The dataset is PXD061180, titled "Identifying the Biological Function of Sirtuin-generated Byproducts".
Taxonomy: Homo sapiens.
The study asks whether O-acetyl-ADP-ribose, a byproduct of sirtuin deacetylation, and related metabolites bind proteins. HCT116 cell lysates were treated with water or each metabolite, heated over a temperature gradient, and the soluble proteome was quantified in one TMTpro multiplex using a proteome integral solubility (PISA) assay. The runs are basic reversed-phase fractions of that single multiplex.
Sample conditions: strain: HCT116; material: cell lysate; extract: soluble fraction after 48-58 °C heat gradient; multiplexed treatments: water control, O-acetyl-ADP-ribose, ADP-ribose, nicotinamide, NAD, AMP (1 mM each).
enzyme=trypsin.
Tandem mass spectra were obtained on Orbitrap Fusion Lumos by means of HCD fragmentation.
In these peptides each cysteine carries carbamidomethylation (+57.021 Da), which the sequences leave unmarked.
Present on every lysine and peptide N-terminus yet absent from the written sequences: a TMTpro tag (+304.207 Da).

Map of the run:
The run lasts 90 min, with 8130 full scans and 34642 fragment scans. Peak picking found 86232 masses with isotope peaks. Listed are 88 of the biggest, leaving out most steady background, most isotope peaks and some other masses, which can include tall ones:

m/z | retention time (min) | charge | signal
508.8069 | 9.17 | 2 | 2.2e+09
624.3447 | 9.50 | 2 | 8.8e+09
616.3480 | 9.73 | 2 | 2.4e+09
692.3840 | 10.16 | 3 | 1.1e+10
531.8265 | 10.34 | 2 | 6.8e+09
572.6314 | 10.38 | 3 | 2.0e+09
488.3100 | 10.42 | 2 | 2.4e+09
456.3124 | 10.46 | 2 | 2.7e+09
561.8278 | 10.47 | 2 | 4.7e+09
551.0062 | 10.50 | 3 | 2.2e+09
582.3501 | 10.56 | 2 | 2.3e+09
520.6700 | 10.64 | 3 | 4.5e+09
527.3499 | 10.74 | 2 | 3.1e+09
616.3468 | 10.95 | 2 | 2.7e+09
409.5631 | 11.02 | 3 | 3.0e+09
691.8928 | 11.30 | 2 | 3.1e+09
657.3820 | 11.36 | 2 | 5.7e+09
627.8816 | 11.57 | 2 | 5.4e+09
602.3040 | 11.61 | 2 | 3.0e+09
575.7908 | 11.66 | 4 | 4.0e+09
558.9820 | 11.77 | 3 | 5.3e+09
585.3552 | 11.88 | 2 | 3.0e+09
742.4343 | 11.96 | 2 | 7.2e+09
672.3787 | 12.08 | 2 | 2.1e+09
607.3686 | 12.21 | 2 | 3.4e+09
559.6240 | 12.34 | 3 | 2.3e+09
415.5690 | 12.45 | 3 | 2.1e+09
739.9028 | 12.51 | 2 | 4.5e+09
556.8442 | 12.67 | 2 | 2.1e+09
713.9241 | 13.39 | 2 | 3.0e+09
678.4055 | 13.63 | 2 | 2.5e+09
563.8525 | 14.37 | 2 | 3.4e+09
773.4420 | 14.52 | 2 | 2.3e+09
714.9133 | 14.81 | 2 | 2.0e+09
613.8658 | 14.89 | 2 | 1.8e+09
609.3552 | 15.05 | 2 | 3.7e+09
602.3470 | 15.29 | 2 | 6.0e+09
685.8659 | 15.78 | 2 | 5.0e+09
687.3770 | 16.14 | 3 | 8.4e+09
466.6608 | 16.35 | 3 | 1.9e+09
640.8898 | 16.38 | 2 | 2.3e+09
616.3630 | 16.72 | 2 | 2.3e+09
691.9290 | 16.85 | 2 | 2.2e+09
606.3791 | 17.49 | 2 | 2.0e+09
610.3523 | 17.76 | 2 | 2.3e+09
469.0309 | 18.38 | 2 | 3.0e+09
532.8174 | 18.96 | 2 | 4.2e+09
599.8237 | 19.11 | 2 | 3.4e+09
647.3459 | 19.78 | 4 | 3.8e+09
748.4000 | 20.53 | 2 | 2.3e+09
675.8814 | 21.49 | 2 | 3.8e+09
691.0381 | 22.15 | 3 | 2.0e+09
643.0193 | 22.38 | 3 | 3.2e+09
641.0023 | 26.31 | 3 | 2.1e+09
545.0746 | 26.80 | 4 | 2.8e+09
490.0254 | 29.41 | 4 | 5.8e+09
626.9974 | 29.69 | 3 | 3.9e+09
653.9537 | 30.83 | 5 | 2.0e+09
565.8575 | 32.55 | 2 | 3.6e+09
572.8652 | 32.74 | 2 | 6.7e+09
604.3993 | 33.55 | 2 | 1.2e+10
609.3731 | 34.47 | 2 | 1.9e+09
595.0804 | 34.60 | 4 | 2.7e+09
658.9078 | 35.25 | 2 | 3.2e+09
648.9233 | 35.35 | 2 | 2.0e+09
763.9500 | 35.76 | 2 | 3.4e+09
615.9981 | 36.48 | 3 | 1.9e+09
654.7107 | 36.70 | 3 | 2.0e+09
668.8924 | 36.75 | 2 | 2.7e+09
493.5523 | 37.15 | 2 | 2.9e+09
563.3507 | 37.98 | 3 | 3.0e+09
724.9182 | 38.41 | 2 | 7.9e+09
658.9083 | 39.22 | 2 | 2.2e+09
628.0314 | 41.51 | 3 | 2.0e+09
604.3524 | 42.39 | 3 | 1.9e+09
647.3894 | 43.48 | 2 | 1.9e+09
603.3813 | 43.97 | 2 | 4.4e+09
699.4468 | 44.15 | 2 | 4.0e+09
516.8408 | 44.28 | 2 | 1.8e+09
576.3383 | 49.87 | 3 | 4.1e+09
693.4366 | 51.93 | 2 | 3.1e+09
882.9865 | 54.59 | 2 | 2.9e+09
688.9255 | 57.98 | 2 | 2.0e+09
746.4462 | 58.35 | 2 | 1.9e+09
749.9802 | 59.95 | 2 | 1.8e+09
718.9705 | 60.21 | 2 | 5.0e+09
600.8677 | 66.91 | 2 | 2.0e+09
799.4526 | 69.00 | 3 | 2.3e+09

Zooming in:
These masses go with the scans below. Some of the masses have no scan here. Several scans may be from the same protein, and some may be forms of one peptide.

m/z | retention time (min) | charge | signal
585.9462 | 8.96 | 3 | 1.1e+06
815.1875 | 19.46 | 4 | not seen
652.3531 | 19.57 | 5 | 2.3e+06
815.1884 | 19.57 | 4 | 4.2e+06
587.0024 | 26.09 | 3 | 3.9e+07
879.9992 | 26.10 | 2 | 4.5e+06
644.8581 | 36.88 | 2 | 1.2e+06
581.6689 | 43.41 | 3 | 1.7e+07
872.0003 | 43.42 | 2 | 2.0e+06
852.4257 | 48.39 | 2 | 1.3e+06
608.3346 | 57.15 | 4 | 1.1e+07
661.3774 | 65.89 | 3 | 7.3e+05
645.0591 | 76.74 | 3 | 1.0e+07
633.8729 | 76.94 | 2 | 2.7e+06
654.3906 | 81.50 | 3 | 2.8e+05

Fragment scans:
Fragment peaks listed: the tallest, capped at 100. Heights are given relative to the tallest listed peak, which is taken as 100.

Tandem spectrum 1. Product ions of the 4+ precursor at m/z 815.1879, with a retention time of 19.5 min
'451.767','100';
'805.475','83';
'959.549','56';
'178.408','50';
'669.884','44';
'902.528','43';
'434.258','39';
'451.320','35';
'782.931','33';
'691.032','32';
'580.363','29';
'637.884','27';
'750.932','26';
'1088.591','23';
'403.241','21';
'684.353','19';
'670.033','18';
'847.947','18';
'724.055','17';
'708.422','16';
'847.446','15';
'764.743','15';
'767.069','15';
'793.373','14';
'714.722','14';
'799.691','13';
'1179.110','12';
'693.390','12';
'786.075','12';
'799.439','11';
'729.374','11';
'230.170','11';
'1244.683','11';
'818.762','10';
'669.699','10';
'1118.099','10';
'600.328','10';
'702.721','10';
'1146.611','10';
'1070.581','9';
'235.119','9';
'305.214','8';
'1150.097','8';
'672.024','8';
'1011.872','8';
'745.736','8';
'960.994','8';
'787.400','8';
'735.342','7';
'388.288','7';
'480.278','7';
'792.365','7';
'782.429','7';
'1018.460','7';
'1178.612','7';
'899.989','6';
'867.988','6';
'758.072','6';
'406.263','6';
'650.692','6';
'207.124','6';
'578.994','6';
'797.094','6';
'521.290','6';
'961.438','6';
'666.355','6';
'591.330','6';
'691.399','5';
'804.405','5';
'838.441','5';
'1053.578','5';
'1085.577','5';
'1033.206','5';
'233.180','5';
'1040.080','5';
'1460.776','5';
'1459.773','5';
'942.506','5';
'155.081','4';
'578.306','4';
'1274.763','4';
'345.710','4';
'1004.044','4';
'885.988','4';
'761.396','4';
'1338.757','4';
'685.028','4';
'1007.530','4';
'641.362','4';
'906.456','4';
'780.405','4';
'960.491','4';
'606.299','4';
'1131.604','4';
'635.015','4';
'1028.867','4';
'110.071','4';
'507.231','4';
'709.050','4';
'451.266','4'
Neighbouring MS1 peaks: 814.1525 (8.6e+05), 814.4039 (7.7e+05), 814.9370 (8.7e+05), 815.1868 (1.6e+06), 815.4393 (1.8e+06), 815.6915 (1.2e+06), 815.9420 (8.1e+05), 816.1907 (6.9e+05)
Peptide candidates:
  EPM[Oxidation]DLKPEPHSQGVEGPPQEK [secure, 99%]
From: E3 ubiquitin-protein ligase RNF25 (RNF25, Q96BH1)
Marked peaks: imm H = 110.07, GP internal = 155.08, PH-CO internal = 207.12, PH internal = 235.12, whole tag = 305.21, y3-H2O²⁺ = 345.71, y4²⁺ = 403.24, a1 = 406.26, b1 = 434.26, y1 = 451.32, y5²⁺ = 451.77, y6²⁺ = 480.28, PHSQG internal = 507.23, y2 = 580.36, b10³⁺ = 600.33, PHSQGV internal = 606.30, b6²⁺ = 669.88, b12³⁺ = 672.02, b13³⁺ = 691.03, y3-NH3 = 691.40, y3 = 708.42, b14³⁺ = 724.06, b4-CH4SO = 729.37, b15³⁺ = 767.07, b8²⁺ = 782.93, b16³⁺ = 786.08, b4 = 793.37, y4 = 805.48, y13-H2O²⁺ = 838.44, y13²⁺ = 847.45, y13²⁺+i = 847.95, b10²⁺ = 899.99, y5 = 902.53, b5 = 906.46, y6 = 959.55, y15²⁺ = 960.49, y15²⁺+i = 960.99, b12²⁺ = 1007.53, y7-H2O = 1070.58, b14²⁺ = 1085.58, y7 = 1088.59, b15²⁺ = 1150.10, b16²⁺ = 1178.61, b16²⁺+i = 1179.11, y9 = 1244.68, b6-CH4SO = 1274.76, b6 = 1338.76, y11 = 1459.77, y11+i = 1460.78

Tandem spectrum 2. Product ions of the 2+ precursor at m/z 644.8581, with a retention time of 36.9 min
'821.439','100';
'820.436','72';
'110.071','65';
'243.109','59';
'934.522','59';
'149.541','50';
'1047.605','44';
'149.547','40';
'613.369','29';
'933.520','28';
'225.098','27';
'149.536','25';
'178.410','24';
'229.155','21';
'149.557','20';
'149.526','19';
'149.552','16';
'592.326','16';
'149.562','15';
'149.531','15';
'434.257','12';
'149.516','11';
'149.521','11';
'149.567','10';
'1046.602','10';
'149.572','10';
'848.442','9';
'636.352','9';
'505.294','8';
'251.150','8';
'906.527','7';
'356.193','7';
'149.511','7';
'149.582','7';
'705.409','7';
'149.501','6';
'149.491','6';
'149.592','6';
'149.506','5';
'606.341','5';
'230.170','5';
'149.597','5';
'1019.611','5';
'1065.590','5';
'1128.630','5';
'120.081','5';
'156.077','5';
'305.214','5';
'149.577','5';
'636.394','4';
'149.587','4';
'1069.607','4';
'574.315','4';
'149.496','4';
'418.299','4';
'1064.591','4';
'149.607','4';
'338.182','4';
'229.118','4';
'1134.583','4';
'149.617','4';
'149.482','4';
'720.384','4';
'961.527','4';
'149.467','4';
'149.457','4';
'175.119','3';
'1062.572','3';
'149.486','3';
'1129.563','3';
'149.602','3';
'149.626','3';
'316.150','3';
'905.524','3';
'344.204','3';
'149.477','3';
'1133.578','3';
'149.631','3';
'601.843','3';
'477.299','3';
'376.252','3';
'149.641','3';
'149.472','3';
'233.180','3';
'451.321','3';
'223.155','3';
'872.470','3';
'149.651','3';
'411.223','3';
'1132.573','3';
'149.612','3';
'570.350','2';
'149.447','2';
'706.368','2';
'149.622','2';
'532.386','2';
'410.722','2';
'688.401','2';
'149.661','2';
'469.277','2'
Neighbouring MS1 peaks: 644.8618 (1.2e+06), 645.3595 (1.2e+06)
Peptide candidates:
  EASIDILHS [secure, 99%]
From: 26S proteasome non-ATPase regulatory subunit 11 (PSMD11, O00231)
Marked peaks: imm H = 110.07, y2-H2O = 225.10, y2 = 243.11, whole tag = 305.21, SID internal = 316.15, y3-H2O = 338.18, y3 = 356.19, b1 = 434.26, y4 = 469.28, a2 = 477.30, b2 = 505.29, b3-H2O = 574.32, b3 = 592.33, b4 = 705.41, b5 = 820.44, a6 = 905.52, b6 = 933.52, b7 = 1046.60

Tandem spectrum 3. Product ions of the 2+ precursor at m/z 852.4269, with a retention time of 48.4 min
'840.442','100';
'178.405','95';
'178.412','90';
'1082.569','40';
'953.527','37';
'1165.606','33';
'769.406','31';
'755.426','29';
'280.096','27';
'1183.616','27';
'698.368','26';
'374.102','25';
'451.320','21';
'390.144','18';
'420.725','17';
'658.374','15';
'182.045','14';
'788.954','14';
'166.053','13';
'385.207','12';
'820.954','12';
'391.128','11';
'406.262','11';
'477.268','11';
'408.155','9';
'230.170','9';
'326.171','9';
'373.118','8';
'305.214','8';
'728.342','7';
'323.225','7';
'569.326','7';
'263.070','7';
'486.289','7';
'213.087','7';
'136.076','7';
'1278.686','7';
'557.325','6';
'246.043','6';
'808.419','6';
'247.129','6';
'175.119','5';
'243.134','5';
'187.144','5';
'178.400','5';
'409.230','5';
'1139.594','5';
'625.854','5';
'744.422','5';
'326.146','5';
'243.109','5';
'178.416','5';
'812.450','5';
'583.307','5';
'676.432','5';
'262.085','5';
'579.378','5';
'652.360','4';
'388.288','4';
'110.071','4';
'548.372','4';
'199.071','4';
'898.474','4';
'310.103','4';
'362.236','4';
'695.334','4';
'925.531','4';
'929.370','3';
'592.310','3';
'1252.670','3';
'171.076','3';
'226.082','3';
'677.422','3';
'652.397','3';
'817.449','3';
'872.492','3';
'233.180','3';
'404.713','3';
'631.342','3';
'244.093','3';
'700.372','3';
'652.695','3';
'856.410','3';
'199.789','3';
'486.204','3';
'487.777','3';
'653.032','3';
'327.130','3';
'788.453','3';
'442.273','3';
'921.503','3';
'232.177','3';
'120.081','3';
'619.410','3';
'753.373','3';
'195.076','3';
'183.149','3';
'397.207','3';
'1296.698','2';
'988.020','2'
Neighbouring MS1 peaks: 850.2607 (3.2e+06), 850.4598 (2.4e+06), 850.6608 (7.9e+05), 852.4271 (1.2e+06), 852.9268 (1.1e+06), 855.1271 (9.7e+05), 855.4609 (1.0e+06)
Peptide candidates:
  TYEAALETIQNM[Oxidation] [secure, 99%]
From: 26S proteasome non-ATPase regulatory subunit 11 (PSMD11, O00231)
Marked peaks: imm Y = 136.08, y1 = 166.05, y2-H2O = 262.09, y2-NH3 = 263.07, y2 = 280.10, whole tag = 305.21, EAAL internal = 385.21, y3-H2O = 390.14, y3-NH3 = 391.13, b1 = 406.26, y3 = 408.16, b2 = 569.33, b3 = 698.37, b4 = 769.41, a5 = 812.45, b5 = 840.44, a6 = 925.53, b6 = 953.53, b7 = 1082.57, b8-H2O = 1165.61, b8 = 1183.62, b9-H2O = 1278.69, b9 = 1296.70

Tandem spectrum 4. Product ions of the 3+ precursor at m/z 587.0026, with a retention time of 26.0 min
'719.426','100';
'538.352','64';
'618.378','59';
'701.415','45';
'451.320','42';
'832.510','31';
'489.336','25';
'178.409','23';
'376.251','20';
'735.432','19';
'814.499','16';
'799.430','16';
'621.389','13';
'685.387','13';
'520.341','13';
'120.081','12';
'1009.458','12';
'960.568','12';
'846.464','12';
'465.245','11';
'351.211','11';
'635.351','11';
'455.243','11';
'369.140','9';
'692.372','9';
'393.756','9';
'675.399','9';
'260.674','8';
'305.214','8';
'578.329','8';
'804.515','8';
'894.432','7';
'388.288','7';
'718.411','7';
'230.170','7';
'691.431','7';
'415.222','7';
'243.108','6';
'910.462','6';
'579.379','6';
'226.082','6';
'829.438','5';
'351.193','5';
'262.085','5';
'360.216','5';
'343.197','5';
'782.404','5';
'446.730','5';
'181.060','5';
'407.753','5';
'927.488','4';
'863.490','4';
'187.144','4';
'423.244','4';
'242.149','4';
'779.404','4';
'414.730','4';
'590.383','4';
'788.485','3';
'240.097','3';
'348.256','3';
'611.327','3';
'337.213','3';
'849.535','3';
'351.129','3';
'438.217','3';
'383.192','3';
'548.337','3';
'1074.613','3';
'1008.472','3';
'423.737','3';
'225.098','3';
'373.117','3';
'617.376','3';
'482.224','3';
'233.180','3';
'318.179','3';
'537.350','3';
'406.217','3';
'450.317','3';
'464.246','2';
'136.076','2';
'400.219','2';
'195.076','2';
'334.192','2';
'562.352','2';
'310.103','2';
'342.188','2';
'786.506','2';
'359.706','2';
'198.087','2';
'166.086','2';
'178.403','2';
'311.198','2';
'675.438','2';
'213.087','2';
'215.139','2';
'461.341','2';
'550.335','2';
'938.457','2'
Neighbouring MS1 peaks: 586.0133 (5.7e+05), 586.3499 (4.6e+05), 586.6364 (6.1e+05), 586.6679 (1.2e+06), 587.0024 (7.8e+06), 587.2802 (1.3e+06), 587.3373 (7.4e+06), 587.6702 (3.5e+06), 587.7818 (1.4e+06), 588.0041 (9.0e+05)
Peptide candidates:
  ALETIQNM[Oxidation]SK [secure, 99%]
From: 26S proteasome non-ATPase regulatory subunit 11 (PSMD11, O00231)
Marked peaks: TI-CO internal = 187.14, TI internal = 215.14, IQ internal = 242.15, QN internal = 243.11, y2-H2O²⁺ = 260.67, NM[Oxidation] internal = 262.09, whole tag = 305.21, y3-CH4SO²⁺ = 311.20, y3-H2O²⁺ = 334.19, y3²⁺ = 343.20, a1 = 348.26, b1 = 376.25, y4²⁺ = 400.22, y1 = 451.32, y5-H2O²⁺ = 455.24, a2 = 461.34, y5²⁺ = 464.25, b2 = 489.34, y2-H2O = 520.34, y2 = 538.35, a3 = 590.38, b3 = 618.38, y3-CH4SO = 621.39, y3 = 685.39, a4 = 691.43, y9²⁺ = 692.37, b4-H2O = 701.42, b4 = 719.43, y4-CH4SO = 735.43, y4-NH3 = 782.40, y4 = 799.43, a5 = 804.52, b5-H2O = 814.50, b5 = 832.51, y5-CH4SO = 863.49, y5-NH3 = 910.46, y5 = 927.49, b6 = 960.57, b7 = 1074.61

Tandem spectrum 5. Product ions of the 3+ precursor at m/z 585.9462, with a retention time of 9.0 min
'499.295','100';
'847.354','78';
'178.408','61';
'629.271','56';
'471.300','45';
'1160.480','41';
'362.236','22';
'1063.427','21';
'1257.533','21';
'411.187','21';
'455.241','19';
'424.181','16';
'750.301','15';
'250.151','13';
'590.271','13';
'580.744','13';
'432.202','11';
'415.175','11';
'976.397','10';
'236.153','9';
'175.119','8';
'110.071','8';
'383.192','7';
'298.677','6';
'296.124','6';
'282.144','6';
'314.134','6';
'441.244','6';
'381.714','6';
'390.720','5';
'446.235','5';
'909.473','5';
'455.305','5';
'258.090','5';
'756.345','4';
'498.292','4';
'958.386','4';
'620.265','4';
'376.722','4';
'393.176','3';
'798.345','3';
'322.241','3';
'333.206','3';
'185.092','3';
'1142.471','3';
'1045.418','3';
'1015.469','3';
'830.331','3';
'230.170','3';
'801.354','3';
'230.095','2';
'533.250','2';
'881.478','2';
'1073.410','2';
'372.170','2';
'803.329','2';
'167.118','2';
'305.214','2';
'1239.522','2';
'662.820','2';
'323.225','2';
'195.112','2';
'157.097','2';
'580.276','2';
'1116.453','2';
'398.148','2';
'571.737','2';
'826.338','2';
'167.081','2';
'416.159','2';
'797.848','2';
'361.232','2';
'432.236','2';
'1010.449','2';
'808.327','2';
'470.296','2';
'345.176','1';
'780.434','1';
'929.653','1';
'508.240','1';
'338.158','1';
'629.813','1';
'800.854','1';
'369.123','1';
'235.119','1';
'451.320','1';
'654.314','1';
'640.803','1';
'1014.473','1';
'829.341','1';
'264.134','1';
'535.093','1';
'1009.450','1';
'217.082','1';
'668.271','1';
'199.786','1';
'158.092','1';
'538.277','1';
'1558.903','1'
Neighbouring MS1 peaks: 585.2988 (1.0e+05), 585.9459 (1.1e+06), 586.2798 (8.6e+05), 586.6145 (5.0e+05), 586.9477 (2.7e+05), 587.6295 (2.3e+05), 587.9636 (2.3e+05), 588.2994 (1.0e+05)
Peptide candidates:
  GHPPSEPCGTPCR [secure, 99%]
From: Sphingomyelin phosphodiesterase (SMPD1, P17405)
Marked peaks: imm H = 110.07, PS-CO internal = 157.10, y1-NH3 = 158.09, PS-H2O internal = 167.08, PP-CO internal = 167.12, y1 = 175.12, PS internal = 185.09, PP internal = 195.11, SE internal = 217.08, PC-CO internal = 230.10, HP internal = 235.12, b2²⁺ = 250.15, PC internal = 258.09, PPS-H2O internal = 264.13, PPS internal = 282.14, PSE-H2O internal = 296.12, b3²⁺ = 298.68, whole tag = 305.21, PSE internal = 314.13, b1 = 362.24, b5-H2O²⁺ = 381.71, b5²⁺ = 390.72, PPSE internal = 411.19, y3-NH3 = 415.18, PCGT internal = 416.16, y7²⁺ = 424.18, y3 = 432.20, b6-H2O²⁺ = 446.24, b6²⁺ = 455.24, a2 = 471.30, b2 = 499.30, PPSEP internal = 508.24, y4 = 533.25, y10-H2O²⁺ = 571.74, y10²⁺ = 580.74, y5 = 590.27, y11-H2O²⁺ = 620.27, y11²⁺ = 629.27, b10²⁺ = 662.82, PPSEPC internal = 668.27, y6 = 750.30, b5 = 780.43, y7-H2O = 829.34, y7-NH3 = 830.33, y7 = 847.35, a6 = 881.48, b6 = 909.47, y8-H2O = 958.39, y8 = 976.40, y9-H2O = 1045.42, y9 = 1063.43, y10-H2O = 1142.47, y10 = 1160.48, y11-H2O = 1239.52, y11 = 1257.53

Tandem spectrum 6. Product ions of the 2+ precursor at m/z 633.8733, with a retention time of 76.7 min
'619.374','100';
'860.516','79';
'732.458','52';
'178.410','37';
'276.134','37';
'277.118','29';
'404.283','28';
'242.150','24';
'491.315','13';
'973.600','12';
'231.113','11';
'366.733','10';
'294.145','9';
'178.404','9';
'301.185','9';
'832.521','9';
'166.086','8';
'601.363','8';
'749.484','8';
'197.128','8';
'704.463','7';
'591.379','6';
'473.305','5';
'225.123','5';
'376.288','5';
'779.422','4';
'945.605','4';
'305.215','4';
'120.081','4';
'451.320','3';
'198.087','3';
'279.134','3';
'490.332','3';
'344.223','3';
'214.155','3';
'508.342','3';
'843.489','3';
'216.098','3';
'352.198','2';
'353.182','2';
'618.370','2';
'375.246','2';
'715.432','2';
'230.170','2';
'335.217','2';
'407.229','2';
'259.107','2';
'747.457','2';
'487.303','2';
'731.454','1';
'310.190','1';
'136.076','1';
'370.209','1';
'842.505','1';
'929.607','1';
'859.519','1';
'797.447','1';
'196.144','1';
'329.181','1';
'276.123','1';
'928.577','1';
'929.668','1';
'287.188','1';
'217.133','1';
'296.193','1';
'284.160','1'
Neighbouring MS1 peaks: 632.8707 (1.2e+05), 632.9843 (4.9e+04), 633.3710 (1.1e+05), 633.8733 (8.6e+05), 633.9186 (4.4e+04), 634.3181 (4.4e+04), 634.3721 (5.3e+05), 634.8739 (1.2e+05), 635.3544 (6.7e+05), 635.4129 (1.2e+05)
Peptide candidates:
  VSQLQIQF [secure, 99%]
From: Nuclear receptor 2C2-associated protein (NR2C2AP, Q86WQ0)
Marked peaks: imm F = 120.08, y1 = 166.09, SQ-H2O internal = 198.09, QL-CO internal = 214.16, SQ internal = 216.10, QL internal = 242.15, y2-H2O = 276.13, y2-NH3 = 277.12, y2 = 294.15, whole tag = 305.22, SQL internal = 329.18, QLQ internal = 370.21, a1 = 376.29, b1 = 404.28, y3 = 407.23, b2-H2O = 473.31, b2 = 491.32, a3 = 591.38, b3-H2O = 601.36, b3 = 619.37, a4 = 704.46, b4-NH3 = 715.43, b4 = 732.46, a5 = 832.52, b5-H2O = 842.51, b5-NH3 = 843.49, b5 = 860.52, a6 = 945.61, b6 = 973.60

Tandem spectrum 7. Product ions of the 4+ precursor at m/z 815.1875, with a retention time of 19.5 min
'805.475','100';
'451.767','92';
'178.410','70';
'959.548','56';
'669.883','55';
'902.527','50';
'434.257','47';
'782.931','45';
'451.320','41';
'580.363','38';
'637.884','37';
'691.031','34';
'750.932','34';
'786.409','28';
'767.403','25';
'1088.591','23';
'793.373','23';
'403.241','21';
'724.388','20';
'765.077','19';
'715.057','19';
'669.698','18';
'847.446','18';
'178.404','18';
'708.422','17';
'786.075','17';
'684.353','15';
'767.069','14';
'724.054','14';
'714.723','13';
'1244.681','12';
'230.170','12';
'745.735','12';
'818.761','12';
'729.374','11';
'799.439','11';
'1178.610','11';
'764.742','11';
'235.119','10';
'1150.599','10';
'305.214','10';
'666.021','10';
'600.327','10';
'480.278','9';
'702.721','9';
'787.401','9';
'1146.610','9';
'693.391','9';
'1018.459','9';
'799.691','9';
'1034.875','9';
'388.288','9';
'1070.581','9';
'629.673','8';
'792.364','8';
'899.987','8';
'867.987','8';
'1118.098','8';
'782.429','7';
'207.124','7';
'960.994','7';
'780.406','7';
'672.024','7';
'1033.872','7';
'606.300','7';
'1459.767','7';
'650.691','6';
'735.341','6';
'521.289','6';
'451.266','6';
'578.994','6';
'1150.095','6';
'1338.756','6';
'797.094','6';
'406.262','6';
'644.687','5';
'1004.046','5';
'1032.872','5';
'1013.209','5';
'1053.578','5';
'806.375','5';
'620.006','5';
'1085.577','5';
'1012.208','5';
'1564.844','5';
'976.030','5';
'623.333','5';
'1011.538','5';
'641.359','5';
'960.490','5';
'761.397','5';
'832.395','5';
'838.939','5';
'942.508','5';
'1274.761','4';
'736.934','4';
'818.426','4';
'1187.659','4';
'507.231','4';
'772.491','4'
The same precursor as scan 1 and at about the same time. Shared peaks include that scan's y5²⁺, y6, y6²⁺, y7, y9, y11, y13²⁺ and y15²⁺.
Peptide candidates:
  EPM[Oxidation]DLKPEPHSQGVEGPPQEK [secure, 99%]
From: E3 ubiquitin-protein ligase RNF25 (RNF25, Q96BH1)
Marked peaks: PH-CO internal = 207.12, PH internal = 235.12, whole tag = 305.21, y4²⁺ = 403.24, a1 = 406.26, b1 = 434.26, y1 = 451.32, y5²⁺ = 451.77, y6²⁺ = 480.28, PHSQG internal = 507.23, y2 = 580.36, b10³⁺ = 600.33, PHSQGV internal = 606.30, b6²⁺ = 669.88, b12³⁺ = 672.02, b13³⁺ = 691.03, y3 = 708.42, b14³⁺ = 724.05, b14³⁺+i = 724.39, b4-CH4SO = 729.37, b15³⁺ = 767.07, b15³⁺+i = 767.40, LKPE internal = 772.49, b8²⁺ = 782.93, b16³⁺ = 786.08, b16³⁺+i = 786.41, b4 = 793.37, y4 = 805.48, b17³⁺ = 818.43, b17³⁺+i = 818.76, y13-NH3²⁺ = 838.94, y13²⁺ = 847.45, b10²⁺ = 899.99, y5 = 902.53, y6 = 959.55, y15²⁺ = 960.49, y15²⁺+i = 960.99, y7-H2O = 1070.58, b14²⁺ = 1085.58, y7 = 1088.59, b15²⁺ = 1150.10, b15²⁺+i = 1150.60, b16²⁺ = 1178.61, y8 = 1187.66, y9 = 1244.68, b6-CH4SO = 1274.76, b6 = 1338.76, y11 = 1459.77, b8 = 1564.84

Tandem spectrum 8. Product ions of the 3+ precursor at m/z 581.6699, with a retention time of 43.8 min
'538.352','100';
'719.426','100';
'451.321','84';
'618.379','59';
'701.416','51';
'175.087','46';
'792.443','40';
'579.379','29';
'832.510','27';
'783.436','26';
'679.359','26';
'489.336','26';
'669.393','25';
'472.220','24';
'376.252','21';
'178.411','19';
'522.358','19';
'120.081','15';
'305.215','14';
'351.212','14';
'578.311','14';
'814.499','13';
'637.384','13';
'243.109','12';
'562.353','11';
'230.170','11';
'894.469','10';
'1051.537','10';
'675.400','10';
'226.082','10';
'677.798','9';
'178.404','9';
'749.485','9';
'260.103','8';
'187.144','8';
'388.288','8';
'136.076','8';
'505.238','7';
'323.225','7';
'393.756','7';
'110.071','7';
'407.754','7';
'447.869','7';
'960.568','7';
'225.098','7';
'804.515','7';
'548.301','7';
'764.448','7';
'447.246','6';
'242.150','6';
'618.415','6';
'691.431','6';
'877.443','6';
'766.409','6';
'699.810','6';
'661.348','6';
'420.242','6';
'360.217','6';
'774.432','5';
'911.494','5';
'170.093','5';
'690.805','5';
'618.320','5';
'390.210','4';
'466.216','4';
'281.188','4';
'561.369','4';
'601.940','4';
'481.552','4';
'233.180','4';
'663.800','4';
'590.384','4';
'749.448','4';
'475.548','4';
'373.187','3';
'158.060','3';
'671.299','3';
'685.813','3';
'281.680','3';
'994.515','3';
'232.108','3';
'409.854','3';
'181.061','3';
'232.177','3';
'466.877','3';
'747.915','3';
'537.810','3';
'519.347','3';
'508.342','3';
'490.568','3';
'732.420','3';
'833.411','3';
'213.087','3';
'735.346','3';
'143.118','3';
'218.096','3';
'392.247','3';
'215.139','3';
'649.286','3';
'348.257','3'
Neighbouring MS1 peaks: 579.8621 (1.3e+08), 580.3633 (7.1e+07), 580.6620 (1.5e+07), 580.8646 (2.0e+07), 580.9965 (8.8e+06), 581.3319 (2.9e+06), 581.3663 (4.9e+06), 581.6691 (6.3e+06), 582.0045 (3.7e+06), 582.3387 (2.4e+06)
Against scan 4, the neutral mass is about 16.00 Da lighter. Recurring here: scan 4's b1, b2, b3, b4, b5, b6, y1 and y2. Shifted by that mass: scan 4's y3 to 669.39, y4 to 783.44, y5 to 911.49.
Peptide candidates:
  ALETIQNMSK [secure, 99%]
From: 26S proteasome non-ATPase regulatory subunit 11 (PSMD11, O00231)
Marked peaks: TI-CO internal = 187.14, TI internal = 215.14, IQ internal = 242.15, QN internal = 243.11, whole tag = 305.22, a1 = 348.26, b1 = 376.25, y5-H2O²⁺ = 447.25, y1 = 451.32, b2 = 489.34, y2 = 538.35, a3 = 590.38, b3 = 618.38, y3 = 669.39, a4 = 691.43, b4-H2O = 701.42, b4 = 719.43, y4-NH3 = 766.41, y4 = 783.44, a5 = 804.52, b5-H2O = 814.50, b5 = 832.51, y5-NH3 = 894.47, y5 = 911.49, b6 = 960.57

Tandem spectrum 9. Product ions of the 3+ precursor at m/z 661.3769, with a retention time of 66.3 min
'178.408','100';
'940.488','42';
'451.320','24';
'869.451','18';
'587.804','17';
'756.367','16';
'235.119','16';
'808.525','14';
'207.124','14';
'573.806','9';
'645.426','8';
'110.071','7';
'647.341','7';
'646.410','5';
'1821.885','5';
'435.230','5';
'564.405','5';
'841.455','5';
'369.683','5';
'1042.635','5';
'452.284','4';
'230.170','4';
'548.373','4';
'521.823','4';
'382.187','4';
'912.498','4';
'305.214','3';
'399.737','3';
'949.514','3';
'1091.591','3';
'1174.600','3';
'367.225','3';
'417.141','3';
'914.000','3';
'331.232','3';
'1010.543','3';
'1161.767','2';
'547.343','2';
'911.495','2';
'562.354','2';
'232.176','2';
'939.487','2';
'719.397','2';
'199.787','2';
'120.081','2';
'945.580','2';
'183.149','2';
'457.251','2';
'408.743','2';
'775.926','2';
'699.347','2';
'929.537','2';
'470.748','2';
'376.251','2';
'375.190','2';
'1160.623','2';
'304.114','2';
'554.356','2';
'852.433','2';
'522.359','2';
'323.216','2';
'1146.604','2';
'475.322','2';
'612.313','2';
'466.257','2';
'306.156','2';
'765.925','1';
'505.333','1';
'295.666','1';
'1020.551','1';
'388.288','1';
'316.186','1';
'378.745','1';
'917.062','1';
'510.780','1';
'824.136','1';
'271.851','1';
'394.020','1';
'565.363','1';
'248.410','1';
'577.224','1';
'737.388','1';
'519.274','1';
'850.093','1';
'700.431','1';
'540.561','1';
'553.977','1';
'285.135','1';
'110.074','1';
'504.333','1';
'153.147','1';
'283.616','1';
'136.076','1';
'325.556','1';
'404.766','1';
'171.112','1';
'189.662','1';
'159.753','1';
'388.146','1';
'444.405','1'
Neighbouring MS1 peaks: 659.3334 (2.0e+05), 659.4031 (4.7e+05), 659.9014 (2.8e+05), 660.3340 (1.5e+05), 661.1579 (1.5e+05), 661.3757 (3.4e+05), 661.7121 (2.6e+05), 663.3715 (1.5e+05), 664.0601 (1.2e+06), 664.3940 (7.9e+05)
Peptide candidates:
  FCSGLAPHFPIK [secure, 99%]
From: Striatin-interacting protein 2 (STRIP2, Q9ULQ0)
Marked peaks: imm H = 110.07, imm F = 120.08, whole tag = 305.21, APH internal = 306.16, y3²⁺ = 331.23, PHF internal = 382.19, y4²⁺ = 404.77, y1 = 451.32, b1 = 452.28, y6²⁺ = 521.82, y2 = 564.41, b8²⁺ = 587.80, b2 = 612.31, b3 = 699.35, b4 = 756.37, y11²⁺ = 765.93, y4 = 808.53, a5 = 841.46, b5 = 869.45, a6 = 912.50, b6 = 940.49, y5 = 945.58, y6 = 1042.64, a8 = 1146.60, b8 = 1174.60

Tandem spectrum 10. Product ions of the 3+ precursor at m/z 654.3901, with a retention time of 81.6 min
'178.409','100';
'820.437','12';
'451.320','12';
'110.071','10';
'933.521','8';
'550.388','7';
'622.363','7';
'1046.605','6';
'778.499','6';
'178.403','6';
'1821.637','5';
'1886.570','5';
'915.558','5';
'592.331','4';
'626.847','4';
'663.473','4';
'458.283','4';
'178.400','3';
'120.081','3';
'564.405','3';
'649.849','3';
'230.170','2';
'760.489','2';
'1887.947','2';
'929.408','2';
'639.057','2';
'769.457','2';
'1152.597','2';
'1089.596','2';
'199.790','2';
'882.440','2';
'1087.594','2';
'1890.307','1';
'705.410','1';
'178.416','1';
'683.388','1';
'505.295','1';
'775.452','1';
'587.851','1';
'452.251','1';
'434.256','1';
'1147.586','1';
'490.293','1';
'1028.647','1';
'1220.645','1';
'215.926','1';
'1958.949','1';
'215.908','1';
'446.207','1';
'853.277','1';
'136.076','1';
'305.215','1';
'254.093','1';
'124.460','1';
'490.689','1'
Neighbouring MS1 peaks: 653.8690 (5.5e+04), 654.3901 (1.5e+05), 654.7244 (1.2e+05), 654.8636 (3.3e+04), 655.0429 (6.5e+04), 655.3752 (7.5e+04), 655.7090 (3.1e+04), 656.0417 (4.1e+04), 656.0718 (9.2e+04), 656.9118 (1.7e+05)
Compared with scan 2, the neutral mass is about 672.45 Da heavier. Shared peaks include that scan's b1, b2, b3, b4, b5, b6 and b7. Moved by the same mass: that scan's y2 to 915.56 (y5 here), y3 to 1028.65 (y6 here).
Peptide candidates:
  EASIDILHS[Formyl]IVK [probable, 90%]
From: 26S proteasome non-ATPase regulatory subunit 11 (PSMD11, O00231)
Marked peaks: imm H = 110.07, whole tag = 305.22, b1 = 434.26, y1 = 451.32, y5²⁺ = 458.28, b2 = 505.30, y2 = 550.39, b3 = 592.33, b9²⁺ = 649.85, y3 = 663.47, b4 = 705.41, y4-H2O = 760.49, y4 = 778.50, b5 = 820.44, y5 = 915.56, b6 = 933.52, y6 = 1028.65, b7 = 1046.61

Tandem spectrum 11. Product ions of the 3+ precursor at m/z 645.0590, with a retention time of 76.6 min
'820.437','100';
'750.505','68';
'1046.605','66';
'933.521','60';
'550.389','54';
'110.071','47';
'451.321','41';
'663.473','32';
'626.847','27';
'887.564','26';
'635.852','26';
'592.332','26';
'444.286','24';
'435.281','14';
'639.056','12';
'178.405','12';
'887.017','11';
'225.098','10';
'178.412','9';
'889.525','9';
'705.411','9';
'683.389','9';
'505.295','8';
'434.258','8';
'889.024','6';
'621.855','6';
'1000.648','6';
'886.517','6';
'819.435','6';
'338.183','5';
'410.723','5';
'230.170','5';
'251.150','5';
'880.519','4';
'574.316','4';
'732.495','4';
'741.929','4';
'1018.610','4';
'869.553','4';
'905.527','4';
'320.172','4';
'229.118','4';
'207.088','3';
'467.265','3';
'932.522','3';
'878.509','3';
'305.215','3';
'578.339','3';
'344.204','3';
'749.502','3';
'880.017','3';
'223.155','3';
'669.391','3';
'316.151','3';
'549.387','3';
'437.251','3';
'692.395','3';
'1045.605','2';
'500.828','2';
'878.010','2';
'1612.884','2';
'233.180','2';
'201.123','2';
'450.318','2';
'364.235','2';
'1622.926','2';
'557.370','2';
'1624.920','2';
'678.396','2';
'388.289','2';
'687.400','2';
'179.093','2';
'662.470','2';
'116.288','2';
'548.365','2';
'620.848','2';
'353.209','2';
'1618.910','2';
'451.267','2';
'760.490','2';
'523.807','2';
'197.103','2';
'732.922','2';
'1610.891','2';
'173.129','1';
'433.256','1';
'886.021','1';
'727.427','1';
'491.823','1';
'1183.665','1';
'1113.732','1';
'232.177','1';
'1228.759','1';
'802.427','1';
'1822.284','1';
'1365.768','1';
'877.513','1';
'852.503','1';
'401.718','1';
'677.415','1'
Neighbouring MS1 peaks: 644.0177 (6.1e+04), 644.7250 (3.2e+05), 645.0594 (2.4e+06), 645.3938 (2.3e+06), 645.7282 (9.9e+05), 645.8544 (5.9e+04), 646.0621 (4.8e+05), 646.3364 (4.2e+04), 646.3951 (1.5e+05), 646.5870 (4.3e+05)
Relative to scan 10, this peptide measures about 27.99 Da lighter. Recurring here: that scan's b3, b4, b5, b6, b7, y1, y2 and y3. Moved by the same mass, divided by the ion's charge: scan 10's b9²⁺ to 635.85, y4 to 750.51, y5 to 887.56, y5²⁺ to 444.29, y6 to 1000.65.
Peptide candidates:
  EASIDILHSIVK [secure, 99%]
From: 26S proteasome non-ATPase regulatory subunit 11 (PSMD11, O00231)
Marked peaks: imm H = 110.07, SI-CO internal = 173.13, HS-CO internal = 197.10, SI internal = 201.12, HS-H2O internal = 207.09, LH-CO internal = 223.16, HS internal = 225.10, ID internal = 229.12, LH internal = 251.15, whole tag = 305.22, SID internal = 316.15, LHS-H2O internal = 320.17, LHS internal = 338.18, ILH internal = 364.24, b1 = 434.26, y5-H2O²⁺ = 435.28, HSIV internal = 437.25, y5²⁺ = 444.29, ILHS internal = 451.27, y1 = 451.32, y6-H2O²⁺ = 491.82, y6²⁺ = 500.83, b2 = 505.30, y7-H2O²⁺ = 548.37, y2 = 550.39, y7²⁺ = 557.37, b3-H2O = 574.32, b3 = 592.33, b9-H2O²⁺ = 626.85, b9²⁺ = 635.85, prec-H2O³⁺ = 639.06, y3 = 663.47, a4 = 677.42, b10-H2O²⁺ = 683.39, b4-H2O = 687.40, b10²⁺ = 692.40, b4 = 705.41, y4-H2O = 732.50, b11-H2O²⁺ = 732.92, b11²⁺ = 741.93, y4 = 750.51, b5-H2O = 802.43, b5 = 820.44, y5-H2O = 869.55, y5 = 887.56, a6 = 905.53, b6 = 933.52, y6 = 1000.65, a7 = 1018.61, b7 = 1046.61, y7 = 1113.73, b8 = 1183.67, y8 = 1228.76, b10-H2O = 1365.77

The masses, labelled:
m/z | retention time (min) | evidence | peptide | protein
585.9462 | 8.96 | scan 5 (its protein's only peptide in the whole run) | GHPPSEPCGTPCR | SMPD1 (rests on one peptide)
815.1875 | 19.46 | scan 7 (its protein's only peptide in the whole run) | EPM[Oxidation]DLKPEPHSQGVEGPPQEK | RNF25 (rests on one peptide)
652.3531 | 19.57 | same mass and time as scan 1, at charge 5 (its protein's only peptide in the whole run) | EPM[Oxidation]DLKPEPHSQGVEGPPQEK | RNF25 (rests on one peptide)
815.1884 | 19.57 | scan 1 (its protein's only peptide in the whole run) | EPM[Oxidation]DLKPEPHSQGVEGPPQEK | RNF25 (rests on one peptide)
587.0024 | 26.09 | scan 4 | ALETIQNM[Oxidation]SK | PSMD11
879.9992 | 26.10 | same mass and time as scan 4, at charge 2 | ALETIQNM[Oxidation]SK | PSMD11
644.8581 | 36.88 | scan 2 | EASIDILHS | PSMD11
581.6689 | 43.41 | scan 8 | ALETIQNMSK | PSMD11
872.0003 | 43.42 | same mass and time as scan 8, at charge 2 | ALETIQNMSK | PSMD11
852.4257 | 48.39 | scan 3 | TYEAALETIQNM[Oxidation] | PSMD11
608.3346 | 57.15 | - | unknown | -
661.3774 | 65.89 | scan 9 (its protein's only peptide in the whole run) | FCSGLAPHFPIK | STRIP2 (rests on one peptide)
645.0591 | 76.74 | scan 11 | EASIDILHSIVK | PSMD11
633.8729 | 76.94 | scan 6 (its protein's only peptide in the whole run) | VSQLQIQF | NR2C2AP (rests on one peptide)
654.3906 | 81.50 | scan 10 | EASIDILHS[Formyl]IVK | PSMD11

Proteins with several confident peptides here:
- Scans 2, 3, 4, 8, 10 and 11: 4 peptides of 26S proteasome non-ATPase regulatory subunit 11 (PSMD11, O00231). These scans cover residues 21-32 and 396-409 of its 422 residues.